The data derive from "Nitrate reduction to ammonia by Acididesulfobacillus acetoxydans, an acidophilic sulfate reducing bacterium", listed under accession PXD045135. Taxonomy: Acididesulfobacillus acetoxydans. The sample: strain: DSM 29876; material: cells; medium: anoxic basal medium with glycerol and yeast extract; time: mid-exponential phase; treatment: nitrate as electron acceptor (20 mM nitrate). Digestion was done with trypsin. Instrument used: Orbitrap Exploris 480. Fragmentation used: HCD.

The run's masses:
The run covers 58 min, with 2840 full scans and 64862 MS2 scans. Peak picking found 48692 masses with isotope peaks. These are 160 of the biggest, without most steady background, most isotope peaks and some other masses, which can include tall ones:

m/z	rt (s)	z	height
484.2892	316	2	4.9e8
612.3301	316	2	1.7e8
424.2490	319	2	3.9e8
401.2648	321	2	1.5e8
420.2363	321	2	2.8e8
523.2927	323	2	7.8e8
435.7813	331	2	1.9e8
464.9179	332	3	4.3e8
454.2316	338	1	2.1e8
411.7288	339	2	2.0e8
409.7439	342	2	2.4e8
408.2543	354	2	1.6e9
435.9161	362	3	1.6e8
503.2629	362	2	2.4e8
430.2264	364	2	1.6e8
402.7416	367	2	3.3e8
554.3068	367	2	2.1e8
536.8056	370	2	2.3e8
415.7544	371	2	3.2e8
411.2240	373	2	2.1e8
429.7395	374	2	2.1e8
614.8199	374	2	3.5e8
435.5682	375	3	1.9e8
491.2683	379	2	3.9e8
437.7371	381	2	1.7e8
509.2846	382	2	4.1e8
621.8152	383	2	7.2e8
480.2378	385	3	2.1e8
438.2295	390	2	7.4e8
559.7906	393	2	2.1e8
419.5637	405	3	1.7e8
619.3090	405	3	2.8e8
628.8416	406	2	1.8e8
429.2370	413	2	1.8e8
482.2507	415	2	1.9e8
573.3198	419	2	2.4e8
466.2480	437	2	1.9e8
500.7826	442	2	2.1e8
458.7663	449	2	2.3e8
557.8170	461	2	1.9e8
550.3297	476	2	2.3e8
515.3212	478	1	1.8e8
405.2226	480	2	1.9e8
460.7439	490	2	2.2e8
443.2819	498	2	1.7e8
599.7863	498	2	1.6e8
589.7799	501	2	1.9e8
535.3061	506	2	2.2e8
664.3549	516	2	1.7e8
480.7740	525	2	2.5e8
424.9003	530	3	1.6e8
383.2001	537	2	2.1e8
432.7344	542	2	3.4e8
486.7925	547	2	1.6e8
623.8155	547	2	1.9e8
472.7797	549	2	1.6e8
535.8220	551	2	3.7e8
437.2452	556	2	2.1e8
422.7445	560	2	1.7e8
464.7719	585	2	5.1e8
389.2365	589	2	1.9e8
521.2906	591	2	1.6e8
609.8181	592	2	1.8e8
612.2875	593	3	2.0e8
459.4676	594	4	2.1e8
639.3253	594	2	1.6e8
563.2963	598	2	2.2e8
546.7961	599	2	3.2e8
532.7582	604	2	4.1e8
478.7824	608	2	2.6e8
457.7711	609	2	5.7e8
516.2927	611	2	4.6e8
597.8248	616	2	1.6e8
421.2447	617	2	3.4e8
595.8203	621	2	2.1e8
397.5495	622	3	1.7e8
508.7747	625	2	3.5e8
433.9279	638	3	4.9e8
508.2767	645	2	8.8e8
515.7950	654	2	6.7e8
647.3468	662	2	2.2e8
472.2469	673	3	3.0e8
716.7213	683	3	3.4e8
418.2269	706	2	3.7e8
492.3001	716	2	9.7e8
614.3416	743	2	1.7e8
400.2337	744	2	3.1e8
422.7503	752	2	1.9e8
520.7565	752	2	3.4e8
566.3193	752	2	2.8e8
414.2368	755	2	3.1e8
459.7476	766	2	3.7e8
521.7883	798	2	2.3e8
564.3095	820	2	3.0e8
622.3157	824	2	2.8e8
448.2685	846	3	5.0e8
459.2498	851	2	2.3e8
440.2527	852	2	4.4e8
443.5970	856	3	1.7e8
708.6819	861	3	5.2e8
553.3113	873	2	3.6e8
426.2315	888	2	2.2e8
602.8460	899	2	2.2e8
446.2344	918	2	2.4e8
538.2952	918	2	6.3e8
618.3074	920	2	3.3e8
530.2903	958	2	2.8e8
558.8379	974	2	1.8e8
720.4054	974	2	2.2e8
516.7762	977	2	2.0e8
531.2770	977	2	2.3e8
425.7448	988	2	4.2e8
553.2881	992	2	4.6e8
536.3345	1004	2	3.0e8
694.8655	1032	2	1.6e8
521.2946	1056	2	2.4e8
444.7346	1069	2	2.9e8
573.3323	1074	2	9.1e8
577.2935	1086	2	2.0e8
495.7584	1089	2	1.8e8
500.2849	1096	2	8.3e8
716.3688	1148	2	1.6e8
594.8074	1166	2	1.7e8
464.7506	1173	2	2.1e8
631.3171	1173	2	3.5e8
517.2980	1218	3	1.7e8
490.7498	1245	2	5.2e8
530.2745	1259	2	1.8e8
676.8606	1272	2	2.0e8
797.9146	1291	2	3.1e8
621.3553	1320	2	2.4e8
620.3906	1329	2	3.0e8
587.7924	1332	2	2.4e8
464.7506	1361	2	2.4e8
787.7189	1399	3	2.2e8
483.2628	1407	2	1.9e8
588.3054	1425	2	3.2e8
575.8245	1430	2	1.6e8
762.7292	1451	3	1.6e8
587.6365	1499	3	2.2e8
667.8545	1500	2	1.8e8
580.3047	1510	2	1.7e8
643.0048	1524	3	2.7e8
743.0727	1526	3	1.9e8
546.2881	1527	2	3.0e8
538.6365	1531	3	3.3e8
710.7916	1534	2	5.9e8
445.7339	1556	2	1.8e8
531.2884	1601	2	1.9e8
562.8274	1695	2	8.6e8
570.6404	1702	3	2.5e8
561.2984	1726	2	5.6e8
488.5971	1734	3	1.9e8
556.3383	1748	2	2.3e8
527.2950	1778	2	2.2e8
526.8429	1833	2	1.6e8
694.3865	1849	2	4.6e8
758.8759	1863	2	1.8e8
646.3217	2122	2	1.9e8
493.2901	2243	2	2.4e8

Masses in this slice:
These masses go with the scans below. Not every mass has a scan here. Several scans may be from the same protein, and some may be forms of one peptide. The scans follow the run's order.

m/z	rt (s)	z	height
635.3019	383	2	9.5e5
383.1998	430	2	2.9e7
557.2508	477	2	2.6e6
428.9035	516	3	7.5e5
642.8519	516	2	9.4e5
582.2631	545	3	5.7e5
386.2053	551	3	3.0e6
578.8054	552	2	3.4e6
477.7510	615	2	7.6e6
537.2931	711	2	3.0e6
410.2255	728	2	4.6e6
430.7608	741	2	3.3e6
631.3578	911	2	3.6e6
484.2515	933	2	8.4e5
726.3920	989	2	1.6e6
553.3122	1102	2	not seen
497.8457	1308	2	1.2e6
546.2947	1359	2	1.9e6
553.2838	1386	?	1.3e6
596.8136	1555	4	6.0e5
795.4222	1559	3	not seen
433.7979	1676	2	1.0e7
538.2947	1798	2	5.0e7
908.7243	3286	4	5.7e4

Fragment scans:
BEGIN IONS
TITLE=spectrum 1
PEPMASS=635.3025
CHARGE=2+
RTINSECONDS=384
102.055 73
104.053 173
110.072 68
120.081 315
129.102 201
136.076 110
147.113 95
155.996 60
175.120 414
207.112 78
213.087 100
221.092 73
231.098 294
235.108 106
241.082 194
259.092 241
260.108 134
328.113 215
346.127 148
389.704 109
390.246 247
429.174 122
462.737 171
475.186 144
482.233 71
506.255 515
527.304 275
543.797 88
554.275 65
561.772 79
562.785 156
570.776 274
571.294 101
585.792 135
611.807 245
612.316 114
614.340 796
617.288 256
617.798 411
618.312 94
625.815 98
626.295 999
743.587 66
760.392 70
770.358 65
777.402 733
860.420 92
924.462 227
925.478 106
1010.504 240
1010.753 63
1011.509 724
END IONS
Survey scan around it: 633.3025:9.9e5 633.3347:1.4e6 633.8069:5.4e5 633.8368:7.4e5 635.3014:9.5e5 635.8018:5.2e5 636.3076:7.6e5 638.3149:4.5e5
Interpretation: EESFYSHSKR 0.99
Peak labels:
y1 175.120
y3 390.246
y4 527.304
y5 614.340
y6 777.402
y7 924.462
y7 2+ 462.737
y8 1011.509
y8 2+ 506.255
y9 2+ 570.776
b2 259.092
b3 346.127
y9-H2O 2+ 561.772
b2-H2O 241.082
b3-H2O 328.113
b4-H2O 475.186
a1 102.055
a2 231.098
parent-H2O 2+ 626.295
internal SF-CO 207.112
internal SF 235.108
H immonium 110.072
F immonium 120.081
Y immonium 136.076

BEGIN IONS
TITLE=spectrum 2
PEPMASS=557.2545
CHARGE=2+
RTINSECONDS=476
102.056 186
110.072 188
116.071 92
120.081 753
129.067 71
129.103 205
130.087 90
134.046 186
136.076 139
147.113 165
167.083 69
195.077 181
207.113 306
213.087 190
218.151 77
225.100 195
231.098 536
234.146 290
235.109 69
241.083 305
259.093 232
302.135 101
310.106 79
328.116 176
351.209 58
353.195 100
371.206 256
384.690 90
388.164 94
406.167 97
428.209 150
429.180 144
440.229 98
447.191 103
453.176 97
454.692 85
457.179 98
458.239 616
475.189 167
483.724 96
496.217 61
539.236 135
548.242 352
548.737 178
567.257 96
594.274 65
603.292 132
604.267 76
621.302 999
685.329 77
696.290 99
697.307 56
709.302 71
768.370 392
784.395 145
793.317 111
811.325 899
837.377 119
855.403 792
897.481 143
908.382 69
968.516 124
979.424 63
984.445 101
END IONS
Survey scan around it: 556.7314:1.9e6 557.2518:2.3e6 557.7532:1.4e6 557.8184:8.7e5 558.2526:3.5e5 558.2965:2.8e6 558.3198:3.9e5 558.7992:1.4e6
Relative to scan 1, the neutral mass is about 156.10 Da lighter. The peaks in common include that scan's b2. Moved by the same mass: scan 1's y3 to 234.146 (y2 here), y4 to 371.206 (y3 here), y5 to 458.239 (y4 here), y6 to 621.302 (y5 here), y7 to 768.370 (y6 here).
Interpretation: EESFYSHSK 0.90
Peak labels:
y1 147.113
y2 234.146
y3 371.206
y4 458.239
y5 621.302
y6 768.370
y6 2+ 384.690
y7 855.403
y7 2+ 428.209
y8 984.445
b2 259.093
y1-H2O 129.103
y1-NH3 130.087
y3-H2O 353.195
y4-H2O 440.229
y5-H2O 603.292
y8-H2O 2+ 483.724
b2-H2O 241.083
b3-H2O 328.116
b4-H2O 475.189
a1 102.056
a2 231.098
parent-H2O 2+ 548.242
parent-NH3 2+ 548.737
internal SF-CO 207.113
internal SH 225.100
internal SF 235.109
internal YSH 388.164
H immonium 110.072
F immonium 120.081
Y immonium 136.076
Probably mixed in: DSGVHAEDPAD (2+, m/z 556.73): y1 134.046, y3 302.135, b5 496.217, b6 567.257, b8 811.325, b9 908.382

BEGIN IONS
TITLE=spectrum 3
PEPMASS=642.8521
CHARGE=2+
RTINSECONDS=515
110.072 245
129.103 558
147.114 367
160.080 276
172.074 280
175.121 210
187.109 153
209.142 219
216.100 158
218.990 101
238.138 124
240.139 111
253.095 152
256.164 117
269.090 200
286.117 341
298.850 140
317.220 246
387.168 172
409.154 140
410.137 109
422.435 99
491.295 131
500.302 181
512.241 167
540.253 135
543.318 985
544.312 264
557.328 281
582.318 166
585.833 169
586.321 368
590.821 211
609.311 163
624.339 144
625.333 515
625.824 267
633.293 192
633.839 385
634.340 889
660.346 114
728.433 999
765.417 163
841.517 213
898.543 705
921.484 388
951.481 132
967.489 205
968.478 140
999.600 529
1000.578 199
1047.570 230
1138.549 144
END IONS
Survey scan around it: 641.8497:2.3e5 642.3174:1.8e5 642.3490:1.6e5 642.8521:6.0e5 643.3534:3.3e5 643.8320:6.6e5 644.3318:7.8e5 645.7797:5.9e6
Interpretation: NGNTGIGKPEGLK 0.99
Peak labels:
y1 147.114
y3 317.220
y5 543.318
y7 728.433
y8 841.517
y9 898.543
y10 999.600
y10 2+ 500.302
y11 2+ 557.328
y12 2+ 585.833
b2 172.074
b3 286.117
b4 387.168
b10 968.478
y1-H2O 129.103
y10-H2O 2+ 491.295
b3-NH3 269.090
b6-NH3 540.253
parent-H2O 2+ 633.839
parent-NH3 2+ 634.340
internal NT 216.100

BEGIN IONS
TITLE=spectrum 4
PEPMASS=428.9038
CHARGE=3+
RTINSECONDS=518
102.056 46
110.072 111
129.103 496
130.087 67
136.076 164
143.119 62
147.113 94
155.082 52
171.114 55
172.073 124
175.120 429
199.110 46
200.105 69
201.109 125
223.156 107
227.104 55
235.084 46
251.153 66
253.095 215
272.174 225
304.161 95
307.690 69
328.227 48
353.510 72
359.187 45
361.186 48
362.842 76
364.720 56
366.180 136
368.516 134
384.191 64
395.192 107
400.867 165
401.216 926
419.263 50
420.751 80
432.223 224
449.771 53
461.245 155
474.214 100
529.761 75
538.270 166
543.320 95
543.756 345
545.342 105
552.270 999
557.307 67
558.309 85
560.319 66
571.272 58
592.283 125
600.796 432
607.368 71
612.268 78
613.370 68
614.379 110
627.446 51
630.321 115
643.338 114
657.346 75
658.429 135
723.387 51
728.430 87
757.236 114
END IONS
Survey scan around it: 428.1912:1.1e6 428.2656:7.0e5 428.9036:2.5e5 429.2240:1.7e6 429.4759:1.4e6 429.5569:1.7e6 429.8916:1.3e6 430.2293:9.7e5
Same neutral mass as scan 3, in a different charge state and at about the same time. The peaks in common include that scan's b2, y1, y5 and y7.
Interpretation: NGNTGIGKPEGLK 0.90
Peak labels:
y1 147.113
y5 543.320
y7 728.430
y7 2+ 364.720
y9 2+ 449.771
y11 2+ 557.307
b2 172.073
y1-H2O 129.103
y1-NH3 130.087
E immonium 102.056

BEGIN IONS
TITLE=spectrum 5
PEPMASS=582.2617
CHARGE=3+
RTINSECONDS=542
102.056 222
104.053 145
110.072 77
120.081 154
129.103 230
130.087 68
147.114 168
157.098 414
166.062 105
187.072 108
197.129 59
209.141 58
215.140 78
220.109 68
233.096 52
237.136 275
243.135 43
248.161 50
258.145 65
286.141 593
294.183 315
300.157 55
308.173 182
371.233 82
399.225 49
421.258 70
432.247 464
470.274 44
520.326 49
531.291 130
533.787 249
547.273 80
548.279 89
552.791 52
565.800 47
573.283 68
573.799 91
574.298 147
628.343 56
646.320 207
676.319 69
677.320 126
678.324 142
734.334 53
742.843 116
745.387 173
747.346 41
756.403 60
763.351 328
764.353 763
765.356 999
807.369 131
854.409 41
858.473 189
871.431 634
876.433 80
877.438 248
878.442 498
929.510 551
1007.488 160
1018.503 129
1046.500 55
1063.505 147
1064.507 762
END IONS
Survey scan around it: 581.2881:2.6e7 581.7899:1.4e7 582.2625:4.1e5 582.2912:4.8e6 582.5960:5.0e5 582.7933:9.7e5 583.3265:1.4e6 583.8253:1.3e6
Interpretation: MENTREESFYSHSK 0.60
Peak labels:
y1 147.114
y12 2+ 742.843
y13 2+ 807.369
y1-H2O 129.103
y1-NH3 130.087
y11-NH3 2+ 677.320
y12-NH3 2+ 734.334
a2 233.096
E immonium 102.056
M immonium 104.053
H immonium 110.072
F immonium 120.081
Probably mixed in: VGEISEDPSTK (2+, m/z 581.29): b2 157.098, y2 248.161, b3 286.141, b4 399.225, y4 432.247, y5 547.273, y6 676.319, y7 763.351, y8 876.433

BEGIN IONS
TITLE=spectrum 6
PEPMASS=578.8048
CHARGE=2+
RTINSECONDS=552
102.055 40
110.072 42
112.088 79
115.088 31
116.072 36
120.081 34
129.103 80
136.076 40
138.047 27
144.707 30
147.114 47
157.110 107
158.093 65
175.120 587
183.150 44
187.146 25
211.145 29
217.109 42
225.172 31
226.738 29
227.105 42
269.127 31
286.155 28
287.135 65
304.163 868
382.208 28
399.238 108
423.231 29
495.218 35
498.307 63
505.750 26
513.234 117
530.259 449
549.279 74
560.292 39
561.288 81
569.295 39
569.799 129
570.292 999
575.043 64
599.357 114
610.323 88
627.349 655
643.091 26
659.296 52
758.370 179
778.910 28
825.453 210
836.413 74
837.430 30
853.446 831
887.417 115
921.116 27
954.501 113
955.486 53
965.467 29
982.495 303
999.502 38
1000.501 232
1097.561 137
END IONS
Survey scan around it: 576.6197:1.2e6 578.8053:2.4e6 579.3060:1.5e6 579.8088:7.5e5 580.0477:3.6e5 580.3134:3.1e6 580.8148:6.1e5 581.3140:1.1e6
Interpretation: RLEVEPEER 0.99
Peak labels:
y1 175.120
y2 304.163
y4 530.259
y6 758.370
y7 887.417
y8 1000.501
b3 399.238
b4 498.307
b5 627.349
b7 853.446
b8 982.495
y1-H2O 157.110
y1-NH3 158.093
y2-H2O 286.155
y2-NH3 287.135
y4-NH3 513.234
b3-NH3 382.208
b5-NH3 610.323
b7-NH3 836.413
b8-NH3 965.467
a5 599.357
a7 825.453
parent-H2O 2+ 569.799
parent-NH3 2+ 570.292
internal EP 227.105
E immonium 102.055
R-NH3 immonium 112.088

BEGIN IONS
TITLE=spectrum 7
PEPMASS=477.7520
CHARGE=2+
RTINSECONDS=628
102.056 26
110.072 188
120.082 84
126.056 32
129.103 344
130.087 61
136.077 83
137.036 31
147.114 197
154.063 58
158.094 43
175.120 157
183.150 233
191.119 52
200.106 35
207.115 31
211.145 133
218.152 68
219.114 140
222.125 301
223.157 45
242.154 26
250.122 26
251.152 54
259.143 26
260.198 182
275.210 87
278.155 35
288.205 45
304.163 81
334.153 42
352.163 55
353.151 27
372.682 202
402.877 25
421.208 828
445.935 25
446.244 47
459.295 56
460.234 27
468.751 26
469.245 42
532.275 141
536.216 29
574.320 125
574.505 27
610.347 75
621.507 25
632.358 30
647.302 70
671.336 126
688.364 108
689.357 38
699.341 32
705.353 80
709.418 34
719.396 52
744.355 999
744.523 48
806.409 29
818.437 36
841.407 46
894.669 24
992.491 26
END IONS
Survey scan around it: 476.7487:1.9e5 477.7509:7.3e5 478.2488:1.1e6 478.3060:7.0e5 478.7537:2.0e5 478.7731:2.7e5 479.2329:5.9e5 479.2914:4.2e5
Interpretation: LPPDVEER 0.99
Peak labels:
y1 175.120
y2 304.163
y4 532.275
y5 647.302
y6 744.355
y6 2+ 372.682
y7 841.407
y7 2+ 421.208
b2 211.145
y1-NH3 158.094
a2 183.150
E immonium 102.056

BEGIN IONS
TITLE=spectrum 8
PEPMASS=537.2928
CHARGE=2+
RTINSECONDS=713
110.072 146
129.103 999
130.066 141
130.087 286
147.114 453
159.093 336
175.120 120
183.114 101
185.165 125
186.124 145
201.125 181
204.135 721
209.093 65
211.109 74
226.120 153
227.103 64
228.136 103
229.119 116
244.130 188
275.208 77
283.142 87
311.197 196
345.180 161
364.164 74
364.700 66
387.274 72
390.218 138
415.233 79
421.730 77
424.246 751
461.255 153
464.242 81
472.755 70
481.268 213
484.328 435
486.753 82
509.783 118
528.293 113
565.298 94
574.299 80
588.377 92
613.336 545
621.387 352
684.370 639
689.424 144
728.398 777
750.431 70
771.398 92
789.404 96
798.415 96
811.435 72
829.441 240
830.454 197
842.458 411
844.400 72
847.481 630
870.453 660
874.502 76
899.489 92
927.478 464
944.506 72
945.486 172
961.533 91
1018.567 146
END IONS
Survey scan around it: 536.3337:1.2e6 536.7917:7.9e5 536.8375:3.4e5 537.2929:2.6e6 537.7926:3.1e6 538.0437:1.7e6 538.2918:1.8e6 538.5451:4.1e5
Interpretation: VLREDAWGK 0.99
Peak labels:
y1 147.114
y2 204.135
y3 390.218
y4 461.255
b5 613.336
b6 684.370
b7 870.453
b8 927.478
b8 2+ 464.242
y1-H2O 129.103
y1-NH3 130.087
y2-H2O 186.124
y7-NH3 844.400
a2 185.165
a7 842.458
parent-H2O 2+ 528.293
W immonium 159.093
Probably mixed in: VTKEETTIVEGSGQTAEIKK (4+, m/z 537.79): b2 201.125, y2 275.208, y5 588.377, y6 689.424, b7 789.404, y8 874.502, y9 961.533, y10 1018.567

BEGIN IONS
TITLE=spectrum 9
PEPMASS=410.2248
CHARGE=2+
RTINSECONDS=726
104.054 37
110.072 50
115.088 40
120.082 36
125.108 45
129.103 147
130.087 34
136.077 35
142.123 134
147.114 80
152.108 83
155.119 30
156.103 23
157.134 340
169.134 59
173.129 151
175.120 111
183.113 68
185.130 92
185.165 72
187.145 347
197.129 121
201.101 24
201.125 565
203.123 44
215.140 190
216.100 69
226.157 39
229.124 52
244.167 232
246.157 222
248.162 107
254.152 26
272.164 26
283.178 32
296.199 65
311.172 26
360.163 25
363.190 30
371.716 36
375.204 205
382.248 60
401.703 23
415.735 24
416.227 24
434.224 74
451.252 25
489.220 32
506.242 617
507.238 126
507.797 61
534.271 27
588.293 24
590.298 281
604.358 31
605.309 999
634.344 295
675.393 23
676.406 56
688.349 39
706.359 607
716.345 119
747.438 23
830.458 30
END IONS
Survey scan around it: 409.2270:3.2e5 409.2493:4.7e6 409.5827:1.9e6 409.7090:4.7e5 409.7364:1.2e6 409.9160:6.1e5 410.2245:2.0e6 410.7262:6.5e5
Interpretation: LTVMEAR 0.99
Peak labels:
y1 175.120
y2 246.157
y3 375.204
y4 506.242
y5 605.309
y6 706.359
b2 215.140
y4-NH3 489.220
y6-H2O 688.349
b2-H2O 197.129
b3-H2O 296.199
a2 187.145
internal TV-CO 173.129
internal TV-H2O 183.113
internal TV 201.125
internal VME 360.163
M immonium 104.054

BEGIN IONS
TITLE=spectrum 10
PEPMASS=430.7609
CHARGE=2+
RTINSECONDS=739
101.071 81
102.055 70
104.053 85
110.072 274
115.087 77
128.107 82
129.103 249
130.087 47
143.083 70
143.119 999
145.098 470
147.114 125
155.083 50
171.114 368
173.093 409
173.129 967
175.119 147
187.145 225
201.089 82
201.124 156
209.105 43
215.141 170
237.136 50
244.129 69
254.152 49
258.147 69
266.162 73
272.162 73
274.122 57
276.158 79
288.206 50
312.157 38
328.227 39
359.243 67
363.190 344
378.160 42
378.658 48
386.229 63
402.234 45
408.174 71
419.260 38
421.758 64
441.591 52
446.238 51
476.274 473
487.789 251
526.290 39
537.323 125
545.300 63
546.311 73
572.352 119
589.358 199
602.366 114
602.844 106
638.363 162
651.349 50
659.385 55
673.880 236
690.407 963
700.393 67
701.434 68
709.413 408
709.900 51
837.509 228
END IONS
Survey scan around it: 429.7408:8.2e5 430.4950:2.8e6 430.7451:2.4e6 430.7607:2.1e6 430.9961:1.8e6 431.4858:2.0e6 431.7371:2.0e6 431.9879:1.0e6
Interpretation: AVTIISEK 0.99
Peak labels:
y1 147.114
y2 276.158
y3 363.190
y4 476.274
y5 589.358
y6 690.407
b2 171.114
b3 272.162
y1-H2O 129.103
y1-NH3 130.087
y2-H2O 258.147
b3-H2O 254.152
a2 143.119
parent-H2O 2+ 421.758
internal TII 328.227
E immonium 102.055
Probably mixed in: SITAAAMVHKHNVIAR (4+, m/z 430.49): y1 175.119, b2 201.124, y3 359.243, y5 572.352, y6 709.413, y7 837.509

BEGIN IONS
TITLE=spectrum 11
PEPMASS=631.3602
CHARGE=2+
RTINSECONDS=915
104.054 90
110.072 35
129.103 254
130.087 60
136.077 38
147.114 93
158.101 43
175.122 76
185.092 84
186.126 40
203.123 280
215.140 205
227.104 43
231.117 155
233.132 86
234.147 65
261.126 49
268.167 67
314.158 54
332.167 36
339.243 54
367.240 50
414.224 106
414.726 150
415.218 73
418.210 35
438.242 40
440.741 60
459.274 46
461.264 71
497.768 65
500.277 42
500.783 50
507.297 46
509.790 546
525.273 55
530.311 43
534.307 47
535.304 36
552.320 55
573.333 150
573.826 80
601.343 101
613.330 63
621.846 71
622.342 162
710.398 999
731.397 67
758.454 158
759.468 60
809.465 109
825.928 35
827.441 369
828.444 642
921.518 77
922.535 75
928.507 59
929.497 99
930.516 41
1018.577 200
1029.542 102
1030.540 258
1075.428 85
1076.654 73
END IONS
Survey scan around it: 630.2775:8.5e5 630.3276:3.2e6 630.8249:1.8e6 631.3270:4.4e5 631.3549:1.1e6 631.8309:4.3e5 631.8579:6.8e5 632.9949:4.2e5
Interpretation: GQGPLVPGQGPVR 0.70 or EIPYGKGEVLR with an M+1 precursor 0.10
The fragments do not clearly separate these candidates.
Peak labels under the best match:
y1 175.122
y6 613.330
y7 710.398
y8 809.465
y9 922.535
b6 552.320
y11-NH3 2+ 530.311
b6-H2O 534.307
parent-H2O 2+ 622.342
internal GPL 268.167
Probably mixed in: MVTTPEAAAAAAR (2+, m/z 630.33): b2 231.117, b3 332.167, y7 601.343, y9 827.441, y11 1029.542

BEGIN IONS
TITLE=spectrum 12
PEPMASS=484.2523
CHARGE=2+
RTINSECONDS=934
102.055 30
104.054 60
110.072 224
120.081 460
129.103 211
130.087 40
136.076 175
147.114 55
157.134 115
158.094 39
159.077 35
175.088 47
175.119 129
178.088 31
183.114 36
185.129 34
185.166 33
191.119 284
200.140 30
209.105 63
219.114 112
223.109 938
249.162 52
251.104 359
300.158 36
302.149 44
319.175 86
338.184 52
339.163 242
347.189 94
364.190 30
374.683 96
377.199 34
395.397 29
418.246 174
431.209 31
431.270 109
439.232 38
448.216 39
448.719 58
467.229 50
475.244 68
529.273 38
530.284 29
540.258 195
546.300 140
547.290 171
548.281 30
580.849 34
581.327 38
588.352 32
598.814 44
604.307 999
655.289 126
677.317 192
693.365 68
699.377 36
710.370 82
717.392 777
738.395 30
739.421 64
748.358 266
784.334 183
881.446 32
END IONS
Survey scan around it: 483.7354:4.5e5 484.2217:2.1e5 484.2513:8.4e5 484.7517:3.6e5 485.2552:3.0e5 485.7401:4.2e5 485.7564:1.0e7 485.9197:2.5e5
Interpretation: SYLGEVSGR 0.90
Peak labels:
y1 175.119
y3 319.175
y4 418.246
y5 547.290
y6 604.307
y7 717.392
b2 251.104
b3 364.190
y1-NH3 158.094
y3-NH3 302.149
y5-H2O 529.273
y7-H2O 699.377
a2 223.109
parent-H2O 2+ 475.244
internal LGE 300.158
E immonium 102.055
Y immonium 136.076

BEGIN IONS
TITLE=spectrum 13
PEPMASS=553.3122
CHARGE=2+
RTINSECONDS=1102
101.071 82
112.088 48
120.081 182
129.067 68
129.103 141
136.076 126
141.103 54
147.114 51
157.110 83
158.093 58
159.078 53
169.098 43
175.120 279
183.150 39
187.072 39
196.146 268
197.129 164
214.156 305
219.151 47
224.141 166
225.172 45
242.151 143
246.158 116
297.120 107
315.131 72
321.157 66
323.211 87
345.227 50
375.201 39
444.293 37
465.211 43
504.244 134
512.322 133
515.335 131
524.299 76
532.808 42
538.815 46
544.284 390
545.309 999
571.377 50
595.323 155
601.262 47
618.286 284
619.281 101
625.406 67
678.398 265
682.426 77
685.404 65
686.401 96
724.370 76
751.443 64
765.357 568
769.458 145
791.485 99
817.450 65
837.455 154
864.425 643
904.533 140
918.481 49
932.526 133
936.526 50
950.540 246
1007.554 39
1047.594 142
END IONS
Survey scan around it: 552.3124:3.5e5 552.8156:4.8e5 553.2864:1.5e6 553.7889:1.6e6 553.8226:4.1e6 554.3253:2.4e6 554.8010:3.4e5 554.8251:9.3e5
Interpretation: EGQIYAVAVR 0.90
Peak labels:
y1 175.120
y3 345.227
y4 444.293
y5 515.335
y6 678.398
y7 791.485
b2 187.072
b3 315.131
y1-H2O 157.110
y1-NH3 158.093
b3-H2O 297.120
a2 159.078
Q immonium 101.071
R-NH3 immonium 112.088
Y immonium 136.076
Probably mixed in: RLIEIGSYR (2+, m/z 553.82): b4 512.322, y5 595.323, b5 625.406, b6 682.426, y6 724.370, b7 769.458, y7 837.455, b8 932.526, y8 950.540

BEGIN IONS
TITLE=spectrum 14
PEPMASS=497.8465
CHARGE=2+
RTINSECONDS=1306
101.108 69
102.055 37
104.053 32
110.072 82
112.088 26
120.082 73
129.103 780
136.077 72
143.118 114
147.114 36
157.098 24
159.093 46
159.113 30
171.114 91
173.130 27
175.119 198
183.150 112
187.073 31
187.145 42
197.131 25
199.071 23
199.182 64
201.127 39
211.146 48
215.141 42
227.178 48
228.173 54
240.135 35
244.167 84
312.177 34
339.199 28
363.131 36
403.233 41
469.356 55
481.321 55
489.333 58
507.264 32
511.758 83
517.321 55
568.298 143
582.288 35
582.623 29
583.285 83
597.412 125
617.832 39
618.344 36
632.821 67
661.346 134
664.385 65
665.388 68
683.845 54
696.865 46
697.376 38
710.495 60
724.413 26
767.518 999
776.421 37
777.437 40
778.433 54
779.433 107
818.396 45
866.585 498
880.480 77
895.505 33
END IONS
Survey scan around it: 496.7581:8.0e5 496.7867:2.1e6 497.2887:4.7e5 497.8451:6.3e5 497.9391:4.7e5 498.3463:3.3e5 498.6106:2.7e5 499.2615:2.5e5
Interpretation: KVGLVPILR 0.99
Peak labels:
y1 175.119
y5 597.412
y6 710.495
y7 767.518
y8 866.585
b2 228.173
y4-NH3 481.321
b2-NH3 211.146
a1 101.108
parent-NH3 2+ 489.333
R-NH3 immonium 112.088

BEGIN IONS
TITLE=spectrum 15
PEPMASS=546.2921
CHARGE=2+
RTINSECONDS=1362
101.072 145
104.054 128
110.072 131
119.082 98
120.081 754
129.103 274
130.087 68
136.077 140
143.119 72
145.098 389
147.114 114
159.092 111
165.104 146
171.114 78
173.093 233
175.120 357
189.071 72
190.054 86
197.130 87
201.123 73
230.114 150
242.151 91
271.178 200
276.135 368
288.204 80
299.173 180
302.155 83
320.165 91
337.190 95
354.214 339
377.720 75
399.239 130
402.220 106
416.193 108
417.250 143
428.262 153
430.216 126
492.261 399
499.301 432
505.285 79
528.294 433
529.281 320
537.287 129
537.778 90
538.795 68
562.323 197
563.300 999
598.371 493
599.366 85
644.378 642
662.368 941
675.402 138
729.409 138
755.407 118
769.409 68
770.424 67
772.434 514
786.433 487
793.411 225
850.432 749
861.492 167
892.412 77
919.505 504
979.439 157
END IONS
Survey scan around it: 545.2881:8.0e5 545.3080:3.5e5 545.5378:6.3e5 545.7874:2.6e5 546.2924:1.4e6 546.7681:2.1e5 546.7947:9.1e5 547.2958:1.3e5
Interpretation: AGLGMVAGM[Oxidation]LR 0.99
Peak labels:
y1 175.120
y2 288.204
y4 492.261
y5 563.300
y6 662.368
y7 793.411
y8 850.432
b3 242.151
b4 299.173
b5 430.216
b6 529.281
y2-NH3 271.178
y4-CH4SO 428.262
y5-CH4SO 499.301
y6-CH4SO 598.371
y7-CH4SO 729.409
y8-CH4SO 786.433
a2 101.072
a5 402.220
parent-H2O 2+ 537.287
parent-NH3 2+ 537.778
internal LGM 302.155
M immonium 104.054
Probably mixed in: TAFQVQLER (2+, m/z 546.30): b2 173.093, b3 320.165, y3 417.250, y5 644.378, y6 772.434, y7 919.505

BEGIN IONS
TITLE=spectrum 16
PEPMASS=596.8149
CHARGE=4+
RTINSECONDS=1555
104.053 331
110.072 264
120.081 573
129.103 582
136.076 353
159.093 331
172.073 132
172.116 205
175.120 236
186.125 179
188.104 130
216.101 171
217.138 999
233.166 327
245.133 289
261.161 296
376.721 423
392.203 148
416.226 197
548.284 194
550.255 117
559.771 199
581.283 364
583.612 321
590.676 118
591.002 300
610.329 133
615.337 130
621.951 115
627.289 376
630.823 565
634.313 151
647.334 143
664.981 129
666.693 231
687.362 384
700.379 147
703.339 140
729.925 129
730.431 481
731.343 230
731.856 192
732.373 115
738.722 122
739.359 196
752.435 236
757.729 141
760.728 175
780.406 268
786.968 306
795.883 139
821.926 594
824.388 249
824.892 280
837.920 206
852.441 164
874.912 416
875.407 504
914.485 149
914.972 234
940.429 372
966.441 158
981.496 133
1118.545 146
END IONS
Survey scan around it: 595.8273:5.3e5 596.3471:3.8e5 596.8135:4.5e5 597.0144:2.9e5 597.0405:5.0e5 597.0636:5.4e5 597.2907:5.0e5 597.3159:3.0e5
Interpretation: NGNTGIGKPEGLKHELSGFWSR 0.90
Peak labels:
y1 175.120
y6 739.359
y7 852.441
y9 1118.545
y9 2+ 559.771
y14 2+ 821.926
y14 3+ 548.284
y16 2+ 914.485
y18 3+ 666.693
y19 3+ 700.379
b2 172.073
y5-H2O 634.313
H immonium 110.072
F immonium 120.081
W immonium 159.093

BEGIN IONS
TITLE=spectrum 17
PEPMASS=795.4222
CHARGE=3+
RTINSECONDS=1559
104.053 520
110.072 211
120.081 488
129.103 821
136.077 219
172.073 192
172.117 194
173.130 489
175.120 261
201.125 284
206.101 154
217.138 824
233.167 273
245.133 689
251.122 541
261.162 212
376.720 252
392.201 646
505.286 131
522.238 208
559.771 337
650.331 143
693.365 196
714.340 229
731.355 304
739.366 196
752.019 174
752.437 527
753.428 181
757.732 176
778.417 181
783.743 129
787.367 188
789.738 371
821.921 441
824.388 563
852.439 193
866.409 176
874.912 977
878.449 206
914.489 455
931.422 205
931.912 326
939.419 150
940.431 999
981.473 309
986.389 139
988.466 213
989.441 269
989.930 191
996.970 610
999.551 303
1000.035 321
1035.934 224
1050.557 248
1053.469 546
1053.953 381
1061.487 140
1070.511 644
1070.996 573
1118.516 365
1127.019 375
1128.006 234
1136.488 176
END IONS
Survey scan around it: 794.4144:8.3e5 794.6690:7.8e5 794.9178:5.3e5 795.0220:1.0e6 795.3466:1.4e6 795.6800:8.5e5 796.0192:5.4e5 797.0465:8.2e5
The same neutral mass as scan 16, at another charge and at about the same time. The peaks in common include scan 16's b2, y1, y6, y7, y9 2+, y14 2+ and y16 2+.
Interpretation: NGNTGIGKPEGLKHELSGFWSR 0.90
Peak labels:
y1 175.120
y6 739.366
y7 852.439
y8 981.473
y9 1118.516
y9 2+ 559.771
y14 2+ 821.921
y16 2+ 914.489
y18 2+ 999.551
b2 172.073
b14-H2O 2+ 693.365
parent-NH3 3+ 789.738
H immonium 110.072
F immonium 120.081

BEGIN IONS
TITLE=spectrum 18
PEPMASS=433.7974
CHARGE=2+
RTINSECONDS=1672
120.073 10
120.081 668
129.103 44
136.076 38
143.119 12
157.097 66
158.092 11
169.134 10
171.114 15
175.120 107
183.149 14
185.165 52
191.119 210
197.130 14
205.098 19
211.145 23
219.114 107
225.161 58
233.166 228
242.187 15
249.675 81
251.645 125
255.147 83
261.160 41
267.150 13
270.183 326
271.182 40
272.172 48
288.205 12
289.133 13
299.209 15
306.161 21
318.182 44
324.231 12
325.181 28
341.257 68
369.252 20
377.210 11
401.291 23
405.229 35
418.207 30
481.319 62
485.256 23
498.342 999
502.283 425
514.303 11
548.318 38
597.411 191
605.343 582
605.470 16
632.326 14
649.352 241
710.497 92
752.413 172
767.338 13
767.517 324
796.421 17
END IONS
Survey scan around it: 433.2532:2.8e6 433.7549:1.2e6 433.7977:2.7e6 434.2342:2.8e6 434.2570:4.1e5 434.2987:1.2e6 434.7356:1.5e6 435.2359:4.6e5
Compared with scan 14, the neutral mass is about 128.10 Da lighter. Recurring here: that scan's y1, y5, y6 and y7.
Interpretation: VGLVPILR 0.99
Peak labels:
y1 175.120
y2 288.205
y3 401.291
y4 498.342
y4 2+ 249.675
y5 597.411
y5 2+ 299.209
y6 710.497
y7 767.517
b2 157.097
b3 270.183
b4 369.252
y1-NH3 158.092
y4-NH3 481.319
a2 129.103
a3 242.187
a4 341.257
internal PIL 324.231
Probably mixed in: LFGLYPR (2+, m/z 433.25): b2 261.160, y2 272.172, b3 318.182, y4 548.318, y5 605.343, y6 752.413

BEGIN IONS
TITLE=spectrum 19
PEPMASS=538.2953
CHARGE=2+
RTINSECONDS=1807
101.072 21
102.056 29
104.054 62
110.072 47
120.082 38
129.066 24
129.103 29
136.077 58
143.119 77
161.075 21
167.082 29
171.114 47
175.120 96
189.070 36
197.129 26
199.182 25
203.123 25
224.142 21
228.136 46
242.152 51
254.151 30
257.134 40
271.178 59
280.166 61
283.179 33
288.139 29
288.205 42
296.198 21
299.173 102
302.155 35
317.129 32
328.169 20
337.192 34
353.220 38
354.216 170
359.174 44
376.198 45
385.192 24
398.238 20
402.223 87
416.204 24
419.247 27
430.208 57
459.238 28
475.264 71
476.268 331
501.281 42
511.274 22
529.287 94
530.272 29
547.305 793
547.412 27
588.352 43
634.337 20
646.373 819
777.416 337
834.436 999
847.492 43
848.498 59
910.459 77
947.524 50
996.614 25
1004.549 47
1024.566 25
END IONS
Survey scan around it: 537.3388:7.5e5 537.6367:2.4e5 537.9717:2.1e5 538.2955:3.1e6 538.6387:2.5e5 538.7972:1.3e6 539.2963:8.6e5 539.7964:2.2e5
Compared with scan 15, this peptide measures about 15.99 Da lighter. Shared peaks include that scan's b3, b4, b6, y1 and y2. Shifted by that mass: scan 15's y4 to 476.268, y5 to 547.305, y6 to 646.373, y7 to 777.416, y8 to 834.436.
Interpretation: AGLGMVAGMLR 0.99
Peak labels:
y1 175.120
y2 288.205
y3 419.247
y4 476.268
y5 547.305
y6 646.373
y7 777.416
y8 834.436
y9 947.524
y10 1004.549
b2 129.066
b3 242.152
b4 299.173
b6 529.287
y2-NH3 271.178
y3-NH3 402.223
y4-NH3 459.238
y5-NH3 530.272
b3-H2O 224.142
b6-H2O 511.274
a2 101.072
internal GL-CO 143.119
internal GM-CO 161.075
internal GL 171.114
internal GM 189.070
internal GLG 228.136
internal GMV 288.139
internal LGM 302.155
M immonium 104.054

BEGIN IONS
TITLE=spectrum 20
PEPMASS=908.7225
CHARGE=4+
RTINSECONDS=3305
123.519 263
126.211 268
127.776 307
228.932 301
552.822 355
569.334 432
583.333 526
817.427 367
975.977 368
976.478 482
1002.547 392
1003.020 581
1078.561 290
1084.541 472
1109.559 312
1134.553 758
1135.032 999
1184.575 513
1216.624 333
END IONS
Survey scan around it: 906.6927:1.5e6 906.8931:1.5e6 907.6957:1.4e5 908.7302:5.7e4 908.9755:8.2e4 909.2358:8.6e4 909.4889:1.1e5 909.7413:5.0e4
Interpretation: unknown

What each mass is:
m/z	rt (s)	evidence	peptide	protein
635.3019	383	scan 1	EESFYSHSKR	Aldehyde oxidase and xanthine dehydrogenase, a/b hammerhead domain protein (A0A8S0W9Y3)
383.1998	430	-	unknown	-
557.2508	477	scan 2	EESFYSHSK	Aldehyde oxidase and xanthine dehydrogenase, a/b hammerhead domain protein (A0A8S0W9Y3)
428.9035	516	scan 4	NGNTGIGKPEGLK	Endoribonuclease YoeB (A0A8S0X4P7)
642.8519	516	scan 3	NGNTGIGKPEGLK	Endoribonuclease YoeB (A0A8S0X4P7)
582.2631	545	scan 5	MENTREESFYSHSK (uncertain)	Aldehyde oxidase and xanthine dehydrogenase, a/b hammerhead domain protein (A0A8S0W9Y3), if the peptide is right
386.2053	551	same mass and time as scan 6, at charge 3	RLEVEPEER	2Fe-2S ferredoxin-type iron-sulfur binding domain protein (A0A8S0X730)
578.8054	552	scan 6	RLEVEPEER	2Fe-2S ferredoxin-type iron-sulfur binding domain protein (A0A8S0X730)
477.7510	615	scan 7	LPPDVEER	upp
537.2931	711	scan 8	VLREDAWGK	Aldehyde oxidase and xanthine dehydrogenase, a/b hammerhead domain protein (A0A8S0W9Y3)
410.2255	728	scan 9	LTVMEAR	Aldehyde oxidase and xanthine dehydrogenase, a/b hammerhead domain protein (A0A8S0W9Y3)
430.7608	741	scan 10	AVTIISEK	UPF0750 membrane protein YpjC (A0A8S0WPB3)
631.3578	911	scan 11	GQGPLVPGQGPVR (uncertain)	Glutamate N-acetyltransferase (A0A8S0XZF8), if the peptide is right
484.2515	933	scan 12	SYLGEVSGR	Aldehyde oxidase and xanthine dehydrogenase, a/b hammerhead domain protein (A0A8S0W9Y3)
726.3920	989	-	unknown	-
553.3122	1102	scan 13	EGQIYAVAVR	Aldehyde oxidase and xanthine dehydrogenase, a/b hammerhead domain protein (A0A8S0W9Y3)
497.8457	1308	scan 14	KVGLVPILR	upp
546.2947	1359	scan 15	AGLGMVAGM[Oxidation]LR	upp
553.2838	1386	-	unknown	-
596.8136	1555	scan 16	NGNTGIGKPEGLKHELSGFWSR	Endoribonuclease YoeB (A0A8S0X4P7)
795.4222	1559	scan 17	NGNTGIGKPEGLKHELSGFWSR	Endoribonuclease YoeB (A0A8S0X4P7)
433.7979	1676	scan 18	VGLVPILR	upp
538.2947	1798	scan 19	AGLGMVAGMLR	upp
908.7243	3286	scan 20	unknown	-

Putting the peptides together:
- Scans 1, 2, 8, 9, 12 and 13: 6 peptides of Aldehyde oxidase and xanthine dehydrogenase, a/b hammerhead domain protein (DEACI_0281, A0A8S0W9Y3). These scans cover residues 13-21, 35-44, 273-282, 299-305 and 417-425 of its 425 residues. Scan 5 may belong here too.
- Scans 3, 4, 16 and 17: 2 peptides of Endoribonuclease YoeB (DEACI_1623, A0A8S0X4P7). These scans cover residues 37-58 of its 84 residues.
- Scans 7, 14, 15, 18 and 19: 4 peptides of Uracil phosphoribosyltransferase (upp, A0A8S0W1Q9). These scans cover residues 71-90 and 118-125 of its 209 residues.